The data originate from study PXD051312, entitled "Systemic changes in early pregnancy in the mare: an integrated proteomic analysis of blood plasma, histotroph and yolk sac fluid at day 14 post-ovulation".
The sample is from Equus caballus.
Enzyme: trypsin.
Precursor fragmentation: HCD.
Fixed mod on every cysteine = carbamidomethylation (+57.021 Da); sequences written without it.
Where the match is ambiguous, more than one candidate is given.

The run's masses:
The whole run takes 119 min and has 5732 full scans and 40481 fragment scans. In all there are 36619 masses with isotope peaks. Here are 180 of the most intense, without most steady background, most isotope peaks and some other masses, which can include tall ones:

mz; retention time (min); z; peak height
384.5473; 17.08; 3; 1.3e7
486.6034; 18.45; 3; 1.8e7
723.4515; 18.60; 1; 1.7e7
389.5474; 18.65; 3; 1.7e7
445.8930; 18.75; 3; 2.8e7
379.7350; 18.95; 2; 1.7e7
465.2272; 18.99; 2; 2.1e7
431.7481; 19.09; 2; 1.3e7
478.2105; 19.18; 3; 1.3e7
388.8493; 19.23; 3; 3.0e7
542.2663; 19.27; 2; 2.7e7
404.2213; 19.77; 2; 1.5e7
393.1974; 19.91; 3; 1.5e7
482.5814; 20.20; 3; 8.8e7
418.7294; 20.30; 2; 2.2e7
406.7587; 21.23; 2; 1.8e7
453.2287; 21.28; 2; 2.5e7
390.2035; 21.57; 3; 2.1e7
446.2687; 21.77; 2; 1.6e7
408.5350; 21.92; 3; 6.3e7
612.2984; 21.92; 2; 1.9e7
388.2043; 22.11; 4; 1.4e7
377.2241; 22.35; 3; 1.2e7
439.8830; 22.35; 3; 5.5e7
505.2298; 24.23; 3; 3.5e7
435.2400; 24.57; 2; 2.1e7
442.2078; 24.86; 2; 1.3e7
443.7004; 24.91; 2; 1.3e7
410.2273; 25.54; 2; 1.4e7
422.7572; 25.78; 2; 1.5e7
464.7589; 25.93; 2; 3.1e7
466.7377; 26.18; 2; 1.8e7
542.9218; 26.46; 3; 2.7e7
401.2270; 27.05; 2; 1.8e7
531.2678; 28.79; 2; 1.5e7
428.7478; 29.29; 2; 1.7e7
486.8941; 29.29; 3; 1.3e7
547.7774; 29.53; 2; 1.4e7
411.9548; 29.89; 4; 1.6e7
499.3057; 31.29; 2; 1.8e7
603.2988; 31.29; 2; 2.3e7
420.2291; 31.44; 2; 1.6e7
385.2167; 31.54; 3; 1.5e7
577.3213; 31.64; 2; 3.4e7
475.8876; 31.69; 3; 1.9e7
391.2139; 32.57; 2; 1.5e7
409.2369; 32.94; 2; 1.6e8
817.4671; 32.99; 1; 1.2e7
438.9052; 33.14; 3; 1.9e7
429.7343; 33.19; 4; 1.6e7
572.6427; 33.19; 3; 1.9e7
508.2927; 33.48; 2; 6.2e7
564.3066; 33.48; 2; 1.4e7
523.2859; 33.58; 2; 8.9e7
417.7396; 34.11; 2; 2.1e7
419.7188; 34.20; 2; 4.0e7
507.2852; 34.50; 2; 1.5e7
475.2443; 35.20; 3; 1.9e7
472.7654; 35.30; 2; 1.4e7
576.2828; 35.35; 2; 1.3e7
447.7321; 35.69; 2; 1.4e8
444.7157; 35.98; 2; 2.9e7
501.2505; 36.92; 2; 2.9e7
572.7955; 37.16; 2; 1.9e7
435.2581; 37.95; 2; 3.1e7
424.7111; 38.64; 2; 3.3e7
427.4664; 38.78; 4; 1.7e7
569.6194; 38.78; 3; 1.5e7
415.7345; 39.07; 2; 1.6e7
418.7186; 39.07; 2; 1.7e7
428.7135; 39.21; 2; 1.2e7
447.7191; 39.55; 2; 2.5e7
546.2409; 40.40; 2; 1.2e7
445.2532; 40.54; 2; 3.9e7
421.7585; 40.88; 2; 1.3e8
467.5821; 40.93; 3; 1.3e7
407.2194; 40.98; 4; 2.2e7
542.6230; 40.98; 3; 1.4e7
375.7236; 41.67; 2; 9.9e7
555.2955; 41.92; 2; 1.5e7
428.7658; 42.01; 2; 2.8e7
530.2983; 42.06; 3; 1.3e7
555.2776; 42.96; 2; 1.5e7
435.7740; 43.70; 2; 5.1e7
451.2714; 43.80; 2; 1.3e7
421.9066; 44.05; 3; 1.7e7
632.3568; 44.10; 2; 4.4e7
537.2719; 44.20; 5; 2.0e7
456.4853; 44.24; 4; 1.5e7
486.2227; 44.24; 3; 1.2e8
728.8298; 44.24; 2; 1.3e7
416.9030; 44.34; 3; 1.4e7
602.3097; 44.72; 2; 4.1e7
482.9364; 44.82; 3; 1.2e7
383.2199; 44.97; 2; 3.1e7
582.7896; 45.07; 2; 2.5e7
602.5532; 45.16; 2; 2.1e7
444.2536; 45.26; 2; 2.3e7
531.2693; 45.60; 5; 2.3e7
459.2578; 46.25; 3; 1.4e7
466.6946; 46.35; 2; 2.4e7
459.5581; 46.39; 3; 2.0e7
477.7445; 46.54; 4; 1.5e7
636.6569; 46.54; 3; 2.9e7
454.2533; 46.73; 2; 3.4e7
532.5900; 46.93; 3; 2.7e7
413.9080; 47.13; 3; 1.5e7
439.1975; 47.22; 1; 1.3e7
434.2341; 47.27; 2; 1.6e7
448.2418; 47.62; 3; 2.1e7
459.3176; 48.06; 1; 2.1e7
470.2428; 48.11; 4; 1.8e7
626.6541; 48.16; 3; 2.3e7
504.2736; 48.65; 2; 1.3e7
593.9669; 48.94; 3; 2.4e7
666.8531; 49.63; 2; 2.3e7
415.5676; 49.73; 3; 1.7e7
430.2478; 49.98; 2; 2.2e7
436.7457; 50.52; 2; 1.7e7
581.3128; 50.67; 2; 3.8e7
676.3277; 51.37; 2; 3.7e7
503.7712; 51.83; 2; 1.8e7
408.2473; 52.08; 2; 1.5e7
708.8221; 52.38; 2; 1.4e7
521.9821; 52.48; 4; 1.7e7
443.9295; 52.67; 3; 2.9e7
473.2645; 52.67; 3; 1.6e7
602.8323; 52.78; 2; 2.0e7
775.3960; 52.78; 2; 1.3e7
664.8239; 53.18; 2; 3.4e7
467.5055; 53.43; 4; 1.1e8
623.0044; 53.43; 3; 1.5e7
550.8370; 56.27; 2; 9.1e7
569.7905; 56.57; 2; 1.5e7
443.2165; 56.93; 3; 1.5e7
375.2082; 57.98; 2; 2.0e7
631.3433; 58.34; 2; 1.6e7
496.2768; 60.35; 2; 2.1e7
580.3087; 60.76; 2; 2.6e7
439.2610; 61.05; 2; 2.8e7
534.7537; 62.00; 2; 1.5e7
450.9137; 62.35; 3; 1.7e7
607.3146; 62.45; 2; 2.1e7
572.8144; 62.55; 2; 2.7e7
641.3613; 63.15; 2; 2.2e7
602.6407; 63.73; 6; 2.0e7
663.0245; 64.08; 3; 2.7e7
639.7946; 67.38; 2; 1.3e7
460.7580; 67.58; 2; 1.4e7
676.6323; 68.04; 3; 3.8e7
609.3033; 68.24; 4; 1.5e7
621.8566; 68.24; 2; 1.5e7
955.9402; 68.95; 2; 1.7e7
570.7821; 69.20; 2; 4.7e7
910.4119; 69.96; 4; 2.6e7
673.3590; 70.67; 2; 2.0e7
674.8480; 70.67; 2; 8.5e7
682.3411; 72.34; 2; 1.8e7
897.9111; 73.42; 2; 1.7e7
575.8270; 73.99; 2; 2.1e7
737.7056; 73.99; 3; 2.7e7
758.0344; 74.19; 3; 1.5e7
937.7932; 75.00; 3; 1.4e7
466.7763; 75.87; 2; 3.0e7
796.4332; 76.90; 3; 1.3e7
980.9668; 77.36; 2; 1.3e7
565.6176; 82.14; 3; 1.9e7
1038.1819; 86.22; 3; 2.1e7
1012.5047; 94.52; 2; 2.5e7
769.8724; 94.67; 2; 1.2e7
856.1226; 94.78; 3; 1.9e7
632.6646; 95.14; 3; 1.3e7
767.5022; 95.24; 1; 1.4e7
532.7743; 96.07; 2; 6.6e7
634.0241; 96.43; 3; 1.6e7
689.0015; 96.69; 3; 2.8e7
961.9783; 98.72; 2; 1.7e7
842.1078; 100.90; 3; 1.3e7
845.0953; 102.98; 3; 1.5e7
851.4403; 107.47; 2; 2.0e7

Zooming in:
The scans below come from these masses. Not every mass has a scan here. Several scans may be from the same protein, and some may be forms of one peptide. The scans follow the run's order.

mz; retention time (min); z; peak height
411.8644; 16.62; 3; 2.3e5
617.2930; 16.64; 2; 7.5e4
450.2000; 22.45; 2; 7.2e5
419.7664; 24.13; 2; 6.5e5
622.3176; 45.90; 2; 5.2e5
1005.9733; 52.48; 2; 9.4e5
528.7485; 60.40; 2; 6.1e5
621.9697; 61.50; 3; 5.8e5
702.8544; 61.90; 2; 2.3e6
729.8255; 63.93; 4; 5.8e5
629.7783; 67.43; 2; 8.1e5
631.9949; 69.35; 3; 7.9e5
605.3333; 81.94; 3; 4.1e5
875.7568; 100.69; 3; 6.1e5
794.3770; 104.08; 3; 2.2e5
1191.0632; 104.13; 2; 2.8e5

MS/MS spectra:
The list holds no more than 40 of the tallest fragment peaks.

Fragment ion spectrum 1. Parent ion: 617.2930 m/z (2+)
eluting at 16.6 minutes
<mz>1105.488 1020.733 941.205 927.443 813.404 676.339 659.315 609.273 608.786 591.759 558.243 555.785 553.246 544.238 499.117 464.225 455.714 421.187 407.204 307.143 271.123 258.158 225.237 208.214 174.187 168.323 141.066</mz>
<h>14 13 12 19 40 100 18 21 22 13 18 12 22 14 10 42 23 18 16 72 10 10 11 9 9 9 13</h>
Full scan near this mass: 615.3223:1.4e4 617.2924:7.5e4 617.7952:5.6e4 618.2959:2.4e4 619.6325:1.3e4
Suggested sequence: KFREDHNCK
Reliability: 99%
From: Polypeptide N-acetylgalactosaminyltransferase (GALNT7, A0A9L0TI41)
What each peak is: 258.158 (b2-18), 307.143 (y2), 407.204 (b6^2+), 421.187 (y3), 455.714 (b7-17^2+), 464.225 (b7^2+), 544.238 (b8^2+), 553.246 (y8^2+), 558.243 (y4), 608.786 (parent-17^2+), 659.315 (b5-17), 676.339 (b5), 813.404 (b6), 927.443 (b7), 1105.488 (y8)

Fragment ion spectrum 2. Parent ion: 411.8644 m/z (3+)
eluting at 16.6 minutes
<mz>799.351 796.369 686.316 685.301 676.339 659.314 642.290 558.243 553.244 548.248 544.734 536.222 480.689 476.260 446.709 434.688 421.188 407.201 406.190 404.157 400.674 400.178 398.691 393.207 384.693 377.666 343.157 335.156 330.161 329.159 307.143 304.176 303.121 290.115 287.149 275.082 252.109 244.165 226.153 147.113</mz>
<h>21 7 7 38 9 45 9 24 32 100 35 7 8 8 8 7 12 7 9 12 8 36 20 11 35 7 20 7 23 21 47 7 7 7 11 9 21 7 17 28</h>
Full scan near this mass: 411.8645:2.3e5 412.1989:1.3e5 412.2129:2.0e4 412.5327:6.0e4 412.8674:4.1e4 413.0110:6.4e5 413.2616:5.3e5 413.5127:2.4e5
Same neutral mass and time as scan 1, whose b5, b6^2+, y2, y3, y4 and y8^2+ recur. So it is probably the same peptide, although on its own this scan gives no match.
Suggested sequence: no confident match

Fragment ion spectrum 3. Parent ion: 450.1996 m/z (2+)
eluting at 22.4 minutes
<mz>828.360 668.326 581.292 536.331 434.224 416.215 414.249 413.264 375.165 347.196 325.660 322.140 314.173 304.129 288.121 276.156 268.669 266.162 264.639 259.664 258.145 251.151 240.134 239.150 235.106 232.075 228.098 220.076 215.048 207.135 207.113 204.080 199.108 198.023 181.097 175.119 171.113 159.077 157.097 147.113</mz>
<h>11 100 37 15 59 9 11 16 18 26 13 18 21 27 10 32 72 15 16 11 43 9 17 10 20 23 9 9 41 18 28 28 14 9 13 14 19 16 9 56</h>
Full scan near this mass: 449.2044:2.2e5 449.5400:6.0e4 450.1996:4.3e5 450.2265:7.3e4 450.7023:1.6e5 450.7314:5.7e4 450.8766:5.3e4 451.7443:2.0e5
Suggested sequence: ACSFSAEK
Reliability: 99%
From: Cathepsin F (CTSF, A0A9L0THH0)
What each peak is: 147.113 (y1), 159.077 (SA internal), 204.080 (a2), 232.075 (b2), 258.145 (y2-18), 276.156 (y2), 288.121 (SAE internal), 304.129 (SFS-18 internal), 322.140 (SFS internal), 325.660 (y6-18^2+), 347.196 (y3), 416.215 (y4-18), 434.224 (y4), 581.292 (y5), 668.326 (y6), 828.360 (y7)

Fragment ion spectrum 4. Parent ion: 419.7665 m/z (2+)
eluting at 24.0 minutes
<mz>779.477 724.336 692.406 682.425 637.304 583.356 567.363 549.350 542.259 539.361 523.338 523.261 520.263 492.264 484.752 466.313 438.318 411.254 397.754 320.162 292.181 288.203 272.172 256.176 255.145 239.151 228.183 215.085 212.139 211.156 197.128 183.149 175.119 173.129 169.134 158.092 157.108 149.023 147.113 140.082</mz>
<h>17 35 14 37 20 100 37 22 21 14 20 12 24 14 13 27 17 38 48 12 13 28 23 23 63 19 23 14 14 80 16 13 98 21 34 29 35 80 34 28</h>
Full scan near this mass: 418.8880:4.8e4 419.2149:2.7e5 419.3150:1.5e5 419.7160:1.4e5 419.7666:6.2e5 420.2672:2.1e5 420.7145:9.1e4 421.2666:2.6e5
Suggested sequence: RVPLTPR
Reliability: 99%
From: Polypeptide N-acetylgalactosaminyltransferase (GALNT7, A0A9L0TI41)
What each peak is: 157.108 (y1-18), 158.092 (y1-17), 169.134 (VP-28 internal), 175.119 (y1), 197.128 (VP internal), 228.183 (a2), 239.151 (b2-17), 255.145 (y2-17), 256.176 (b2), 272.172 (y2), 292.181 (y5^2+), 411.254 (parent-17^2+), 438.318 (a4), 466.313 (b4), 549.350 (b5-18), 567.363 (b5), 583.356 (y5), 682.425 (y6)

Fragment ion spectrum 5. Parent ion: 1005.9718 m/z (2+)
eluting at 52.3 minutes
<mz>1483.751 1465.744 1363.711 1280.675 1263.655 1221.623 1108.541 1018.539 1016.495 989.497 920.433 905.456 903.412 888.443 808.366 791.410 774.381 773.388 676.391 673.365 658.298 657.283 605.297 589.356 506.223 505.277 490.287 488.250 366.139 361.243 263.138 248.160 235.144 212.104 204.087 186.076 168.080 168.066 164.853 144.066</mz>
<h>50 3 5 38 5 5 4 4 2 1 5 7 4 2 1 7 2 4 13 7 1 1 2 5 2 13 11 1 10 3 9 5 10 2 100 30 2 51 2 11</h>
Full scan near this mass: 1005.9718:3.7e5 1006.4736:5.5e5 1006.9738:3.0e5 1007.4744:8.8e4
Suggested sequence: VYIN(HexNAc2Hex2)DSVELTK
Reliability: 90%
From: Cathepsin F (CTSF, A0A9L0THH0)
What each peak is: 144.066 (ox HexNAc fragment), 168.066 (ox HexNAc-2H2O), 186.076 (ox HexNAc-H2O), 204.087 (ox HexNAc), 235.144 (a2), 248.160 (y2), 263.138 (b2), 361.243 (y3), 366.139 (ox HexHexNAc), 490.287 (y4), 506.223 (YIND internal), 589.356 (y5), 605.297 (b5), 676.391 (y6), 773.388 (b7-18), 791.410 (y7), 903.412 (b8-17), 905.456 (y8), 920.433 (b8), 1016.495 (b9-17), 1018.539 (y9), 1280.675 (Y0), 1483.751 (Y1)

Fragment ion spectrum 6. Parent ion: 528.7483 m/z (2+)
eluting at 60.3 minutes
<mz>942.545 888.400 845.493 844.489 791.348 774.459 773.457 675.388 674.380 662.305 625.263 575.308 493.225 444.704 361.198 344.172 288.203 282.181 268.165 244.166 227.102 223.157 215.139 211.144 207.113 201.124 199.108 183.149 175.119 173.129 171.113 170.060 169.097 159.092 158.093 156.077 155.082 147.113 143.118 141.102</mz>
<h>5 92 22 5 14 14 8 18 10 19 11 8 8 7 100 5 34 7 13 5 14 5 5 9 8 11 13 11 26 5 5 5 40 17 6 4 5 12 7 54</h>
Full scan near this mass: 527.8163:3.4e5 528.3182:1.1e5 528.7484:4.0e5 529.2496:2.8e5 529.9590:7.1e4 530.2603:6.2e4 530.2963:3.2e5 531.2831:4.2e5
Suggested sequence: APPEWDWR
Reliability: 99%
From: Cathepsin F (CTSF, A0A9L0THH0)
What each peak is: 141.102 (a2), 158.093 (y1-17), 159.092 (W immonium), 169.097 (b2), 175.119 (y1), 199.108 (PE-28 internal), 227.102 (PE internal), 344.172 (y2-17), 361.198 (y2), 444.704 (y6^2+), 493.225 (y7^2+), 625.263 (PPEWD internal), 662.305 (y4), 791.348 (y5), 888.400 (y6)

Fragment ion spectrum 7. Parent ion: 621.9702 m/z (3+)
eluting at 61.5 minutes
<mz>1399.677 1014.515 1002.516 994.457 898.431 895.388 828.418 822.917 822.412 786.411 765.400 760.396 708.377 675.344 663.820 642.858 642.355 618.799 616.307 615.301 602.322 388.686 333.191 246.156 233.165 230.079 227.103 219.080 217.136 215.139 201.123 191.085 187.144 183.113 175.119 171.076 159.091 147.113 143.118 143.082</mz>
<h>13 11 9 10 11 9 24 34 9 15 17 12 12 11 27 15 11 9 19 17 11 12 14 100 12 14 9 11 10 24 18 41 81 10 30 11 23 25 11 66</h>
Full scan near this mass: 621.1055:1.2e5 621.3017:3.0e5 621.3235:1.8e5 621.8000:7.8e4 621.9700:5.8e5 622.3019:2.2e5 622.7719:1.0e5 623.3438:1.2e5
Suggested sequence: SMDNMTVRVPEAVADAR at M+2
Reliability: 90%
From: Adrenal ferredoxin (A0A9L0TBA0)
What each peak is: 175.119 (y1), 191.085 (a2), 219.080 (b2), 246.156 (y2), 602.322 (y6), 615.301 (parent-18^3+), 642.355 (y12^2+), 642.858 (y12^2+ M+1), 822.412 (y15^2+), 822.917 (y15^2+ M+1), 828.418 (y8)

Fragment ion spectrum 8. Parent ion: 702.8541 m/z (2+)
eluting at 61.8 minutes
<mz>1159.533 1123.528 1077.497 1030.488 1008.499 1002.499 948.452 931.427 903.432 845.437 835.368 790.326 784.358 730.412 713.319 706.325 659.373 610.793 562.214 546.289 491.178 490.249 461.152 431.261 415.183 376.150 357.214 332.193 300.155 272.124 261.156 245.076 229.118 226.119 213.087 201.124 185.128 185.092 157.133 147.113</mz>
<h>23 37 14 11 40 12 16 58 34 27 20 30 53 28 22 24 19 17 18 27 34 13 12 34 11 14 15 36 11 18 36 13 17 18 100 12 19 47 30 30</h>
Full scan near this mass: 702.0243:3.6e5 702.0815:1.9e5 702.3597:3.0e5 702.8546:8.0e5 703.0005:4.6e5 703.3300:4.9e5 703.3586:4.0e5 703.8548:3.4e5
Suggested sequence: LAPDYDALDVANK
Reliability: 99%
From: Large ribosomal subunit protein uL23 (RPL23A, A0A9R1SRV1)
What each peak is: 147.113 (y1), 157.133 (a2), 185.128 (b2), 261.156 (y2), 300.155 (DAL internal), 332.193 (y3), 376.150 (PDY internal), 415.183 (DALD internal), 431.261 (y4), 491.178 (PDYD internal), 546.289 (y5), 562.214 (PDYDA internal), 610.793 (y11^2+), 659.373 (y6), 730.412 (y7), 845.437 (y8), 1008.499 (y9), 1123.528 (y10)

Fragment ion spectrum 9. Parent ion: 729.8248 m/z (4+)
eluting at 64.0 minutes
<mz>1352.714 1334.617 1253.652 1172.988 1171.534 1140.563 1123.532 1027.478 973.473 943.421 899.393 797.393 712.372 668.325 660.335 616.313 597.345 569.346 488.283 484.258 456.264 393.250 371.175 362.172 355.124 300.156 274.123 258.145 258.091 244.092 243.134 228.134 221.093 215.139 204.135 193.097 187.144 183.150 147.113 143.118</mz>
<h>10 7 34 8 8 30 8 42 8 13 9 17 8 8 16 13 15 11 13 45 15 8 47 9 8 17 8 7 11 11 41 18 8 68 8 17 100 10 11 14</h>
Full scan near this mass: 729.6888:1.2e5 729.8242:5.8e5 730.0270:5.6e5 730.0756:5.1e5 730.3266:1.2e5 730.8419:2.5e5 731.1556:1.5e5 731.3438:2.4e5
Suggested sequence: TLGGLETEDDYSYHGHLQACSFSAEK at M+1
Reliability: 60%
From: Cathepsin F (CTSF, A0A9L0THH0), if the peptide is right
What each peak is: 147.113 (y1), 187.144 (a2), 215.139 (b2), 228.134 (LGG internal), 258.145 (y2-18), 300.156 (GLE internal), 668.325 (y6), 899.393 (y8), 1172.988 (y20^2+), 1334.617 (y12)

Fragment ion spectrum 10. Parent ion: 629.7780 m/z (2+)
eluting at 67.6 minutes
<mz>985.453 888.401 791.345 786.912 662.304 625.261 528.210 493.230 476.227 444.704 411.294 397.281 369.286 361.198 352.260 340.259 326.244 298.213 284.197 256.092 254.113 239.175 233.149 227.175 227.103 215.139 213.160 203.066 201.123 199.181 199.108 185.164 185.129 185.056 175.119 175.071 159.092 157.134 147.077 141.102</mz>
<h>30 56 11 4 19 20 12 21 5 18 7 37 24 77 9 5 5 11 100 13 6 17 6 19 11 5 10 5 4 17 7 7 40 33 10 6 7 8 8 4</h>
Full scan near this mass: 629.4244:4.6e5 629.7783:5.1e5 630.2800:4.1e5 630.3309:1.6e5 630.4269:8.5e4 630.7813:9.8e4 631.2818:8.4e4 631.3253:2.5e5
Compared with scan 6, the neutral mass is about 202.06 Da heavier. Recurring here: scan 6's y1, y2, y4, y5, y6, y6^2+ and y7^2+.
Suggested sequence: DSAPPEWDWR
Reliability: 99%
From: Cathepsin F (CTSF, A0A9L0THH0)
What each peak is: 159.092 (W immonium), 175.071 (a2), 175.119 (y1), 185.056 (b2-18), 199.108 (PE-28 internal), 203.066 (b2), 227.103 (PE internal), 256.092 (b3-18), 361.198 (y2), 444.704 (y6^2+), 476.227 (y3), 493.230 (y7^2+), 528.210 (PEWD internal), 625.261 (PPEWD internal), 662.304 (y4), 791.345 (y5), 888.401 (y6), 985.453 (y7)

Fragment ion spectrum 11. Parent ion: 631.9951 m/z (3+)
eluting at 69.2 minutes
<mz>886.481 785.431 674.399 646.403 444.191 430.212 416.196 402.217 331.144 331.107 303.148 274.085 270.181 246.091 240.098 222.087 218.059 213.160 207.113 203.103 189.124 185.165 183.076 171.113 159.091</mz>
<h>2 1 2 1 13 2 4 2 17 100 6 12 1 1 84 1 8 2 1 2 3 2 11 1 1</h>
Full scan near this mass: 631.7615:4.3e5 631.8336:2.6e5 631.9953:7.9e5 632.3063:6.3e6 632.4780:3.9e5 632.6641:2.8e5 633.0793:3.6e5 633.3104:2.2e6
Suggested sequence: AYVRLAPDYDALDVANK
Reliability: 60%
From: Large ribosomal subunit protein uL23 (RPL23A, A0A9R1SRV1), if the peptide is right
What each peak is: 207.113 (a2), 646.403 (a6), 674.399 (b6), 886.481 (b8)

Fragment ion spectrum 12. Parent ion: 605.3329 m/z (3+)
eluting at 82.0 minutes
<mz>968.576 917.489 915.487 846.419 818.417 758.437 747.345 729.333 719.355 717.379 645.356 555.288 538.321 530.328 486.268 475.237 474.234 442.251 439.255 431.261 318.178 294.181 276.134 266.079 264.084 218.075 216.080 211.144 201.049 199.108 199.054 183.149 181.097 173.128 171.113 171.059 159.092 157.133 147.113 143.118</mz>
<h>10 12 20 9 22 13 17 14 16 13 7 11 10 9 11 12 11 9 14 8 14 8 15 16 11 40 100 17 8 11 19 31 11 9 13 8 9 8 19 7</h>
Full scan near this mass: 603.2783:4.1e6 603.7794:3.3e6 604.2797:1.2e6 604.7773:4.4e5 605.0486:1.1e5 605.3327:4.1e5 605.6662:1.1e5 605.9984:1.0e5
Suggested sequence: DRTICTVPIIDVINGK
Reliability: 99%
From: Polypeptide N-acetylgalactosaminyltransferase (GALNT7, A0A9L0TI41)
What each peak is: 147.113 (y1), 318.178 (y3), 431.261 (y4), 439.255 (PIID internal), 474.234 (ICTV internal), 486.268 (b4), 530.328 (y5), 538.321 (PIIDV internal), 645.356 (y6), 719.355 (a6), 729.333 (b6-18), 747.345 (b6), 758.437 (y7), 818.417 (a7), 846.419 (b7), 968.576 (y9)

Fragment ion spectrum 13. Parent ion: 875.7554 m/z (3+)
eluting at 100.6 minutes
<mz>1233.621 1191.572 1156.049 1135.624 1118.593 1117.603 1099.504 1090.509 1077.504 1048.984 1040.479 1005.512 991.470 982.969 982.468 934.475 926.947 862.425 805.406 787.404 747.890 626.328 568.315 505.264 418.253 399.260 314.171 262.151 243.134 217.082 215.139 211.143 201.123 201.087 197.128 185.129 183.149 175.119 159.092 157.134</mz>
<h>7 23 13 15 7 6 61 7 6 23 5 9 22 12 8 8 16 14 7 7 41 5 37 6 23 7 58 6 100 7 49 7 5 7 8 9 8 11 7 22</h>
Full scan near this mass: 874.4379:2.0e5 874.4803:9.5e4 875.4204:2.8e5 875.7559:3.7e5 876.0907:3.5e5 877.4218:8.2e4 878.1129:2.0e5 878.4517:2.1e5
Suggested sequence: LEAITDEENDMLDLAFGLTDRSR at M+1
Reliability: 99%
From: Adrenal ferredoxin (A0A9L0TBA0)
What each peak is: 157.134 (AI-28 internal), 175.119 (y1), 185.129 (AI internal), 201.087 (EA internal), 215.139 (a2), 217.082 (TD internal), 243.134 (b2), 262.151 (y2), 314.171 (b3), 418.253 (y3), 568.315 (y10^2+), 747.890 (y13^2+), 787.404 (y7-17), 805.406 (y14^2+), 862.425 (y15^2+), 926.947 (y16^2+), 934.475 (y8-17), 982.468 (y17-18^2+), 982.969 (y17-18^2+ M+1), 991.470 (y17^2+), 1005.512 (y9-17), 1048.984 (y18^2+), 1090.509 (y19-18^2+), 1099.504 (y19^2+), 1117.603 (y10-18), 1118.593 (y10-17), 1135.624 (y10), 1156.049 (y20^2+), 1191.572 (y21^2+), 1233.621 (y11-17)

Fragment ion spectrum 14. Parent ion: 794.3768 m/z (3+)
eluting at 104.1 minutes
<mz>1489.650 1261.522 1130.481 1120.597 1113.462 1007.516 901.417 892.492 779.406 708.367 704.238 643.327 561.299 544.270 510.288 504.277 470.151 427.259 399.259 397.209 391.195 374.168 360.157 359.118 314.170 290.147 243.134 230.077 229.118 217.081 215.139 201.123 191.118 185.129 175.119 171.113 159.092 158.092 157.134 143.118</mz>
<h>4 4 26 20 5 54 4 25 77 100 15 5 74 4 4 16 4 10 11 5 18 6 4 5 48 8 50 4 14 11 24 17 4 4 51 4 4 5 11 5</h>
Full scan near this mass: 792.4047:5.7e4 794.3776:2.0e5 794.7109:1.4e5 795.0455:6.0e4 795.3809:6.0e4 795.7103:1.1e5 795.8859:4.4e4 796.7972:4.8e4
Suggested sequence: LEAITDEENDMLDLAFGLTDR
Reliability: 99%
From: Adrenal ferredoxin (A0A9L0TBA0)
What each peak is: 143.118 (GL-28 internal), 157.134 (AI-28 internal), 158.092 (y1-17), 171.113 (GL internal), 175.119 (y1), 185.129 (AI internal), 201.123 (LD-28 internal), 215.139 (a2), 217.081 (TD internal), 229.118 (LD internal), 230.077 (ND internal), 243.134 (b2), 290.147 (y2), 314.170 (b3), 359.118 (END internal), 360.157 (DML internal), 374.168 (y3-17), 391.195 (y3), 399.259 (a4), 427.259 (b4), 504.277 (y4), 510.288 (b5-18), 544.270 (y5-17), 561.299 (y5), 643.327 (b6), 708.367 (y6), 779.406 (y7), 892.492 (y8), 901.417 (b8), 1007.516 (y9), 1113.462 (b10-17), 1120.597 (y10), 1130.481 (b10), 1261.522 (b11), 1489.650 (b13)

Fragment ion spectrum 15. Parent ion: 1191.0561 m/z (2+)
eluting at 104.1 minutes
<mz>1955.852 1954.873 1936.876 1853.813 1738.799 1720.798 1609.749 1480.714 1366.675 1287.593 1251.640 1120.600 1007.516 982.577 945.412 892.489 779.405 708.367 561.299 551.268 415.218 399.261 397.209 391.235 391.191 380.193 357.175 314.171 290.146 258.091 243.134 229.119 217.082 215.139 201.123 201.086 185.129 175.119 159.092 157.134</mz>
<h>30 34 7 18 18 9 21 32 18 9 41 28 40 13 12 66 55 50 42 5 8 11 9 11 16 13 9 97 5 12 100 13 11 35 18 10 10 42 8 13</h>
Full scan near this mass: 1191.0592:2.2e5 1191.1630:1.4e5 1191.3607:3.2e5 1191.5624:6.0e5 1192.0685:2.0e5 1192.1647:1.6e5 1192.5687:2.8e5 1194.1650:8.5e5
Same neutral mass as scan 14, at another charge and at about the same time. Recurring here: that scan's y2, y3, y5, y6, y7, y8, y9 and y10.
Suggested sequence: LEAITDEENDMLDLAFGLTDR
Reliability: 90%
From: Adrenal ferredoxin (A0A9L0TBA0)
What each peak is: 157.134 (AI-28 internal), 175.119 (y1), 185.129 (AI internal), 201.086 (EA internal), 201.123 (LD-28 internal), 215.139 (a2), 217.082 (TD internal), 229.119 (LD internal), 243.134 (b2), 290.146 (y2), 314.171 (b3), 391.191 (y3), 415.218 (EAIT internal), 561.299 (y5), 708.367 (y6), 779.405 (y7), 892.489 (y8), 1007.516 (y9), 1120.600 (y10), 1251.640 (y11), 1366.675 (y12), 1480.714 (y13), 1609.749 (y14), 1720.798 (y15-18), 1738.799 (y15), 1853.813 (y16), 1936.876 (y17-18), 1954.873 (y17)

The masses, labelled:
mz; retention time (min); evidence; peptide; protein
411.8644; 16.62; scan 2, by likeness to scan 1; KFREDHNCK; GALNT7
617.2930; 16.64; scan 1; KFREDHNCK; GALNT7
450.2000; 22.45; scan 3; ACSFSAEK; CTSF
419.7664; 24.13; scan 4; RVPLTPR; GALNT7
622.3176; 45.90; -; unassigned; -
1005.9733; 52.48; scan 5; VYIN(HexNAc2Hex2)DSVELTK; CTSF
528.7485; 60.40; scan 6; APPEWDWR; CTSF
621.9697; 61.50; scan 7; SMDNMTVRVPEAVADAR at M+2; Adrenal ferredoxin (A0A9L0TBA0)
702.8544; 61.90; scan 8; LAPDYDALDVANK; RPL23A
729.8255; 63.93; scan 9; TLGGLETEDDYSYHGHLQACSFSAEK at M+1 (uncertain); CTSF, if the peptide is right
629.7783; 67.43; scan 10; DSAPPEWDWR; CTSF
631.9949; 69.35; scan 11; AYVRLAPDYDALDVANK (uncertain); RPL23A, if the peptide is right
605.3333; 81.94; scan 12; DRTICTVPIIDVINGK; GALNT7
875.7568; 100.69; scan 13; LEAITDEENDMLDLAFGLTDRSR at M+1; Adrenal ferredoxin (A0A9L0TBA0)
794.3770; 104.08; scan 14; LEAITDEENDMLDLAFGLTDR; Adrenal ferredoxin (A0A9L0TBA0)
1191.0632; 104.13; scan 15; LEAITDEENDMLDLAFGLTDR; Adrenal ferredoxin (A0A9L0TBA0)

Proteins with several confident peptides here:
- Scans 1, 4 and 12: 3 peptides of Polypeptide N-acetylgalactosaminyltransferase (GALNT7, A0A9L0TI41). These scans cover residues 368-383, 411-417 and 547-555 of its 704 residues.
- Scans 3, 5, 6 and 10: 4 peptides of Cathepsin F (CTSF, A0A9L0THH0). These scans cover residues 243-252, 339-346 and 349-359 of its 543 residues. Scan 9 may belong here too.
- Scans 7, 13, 14 and 15: 3 peptides of Adrenal ferredoxin (A0A9L0TBA0). These scans cover residues 270-292 and 302-318 of its 327 residues.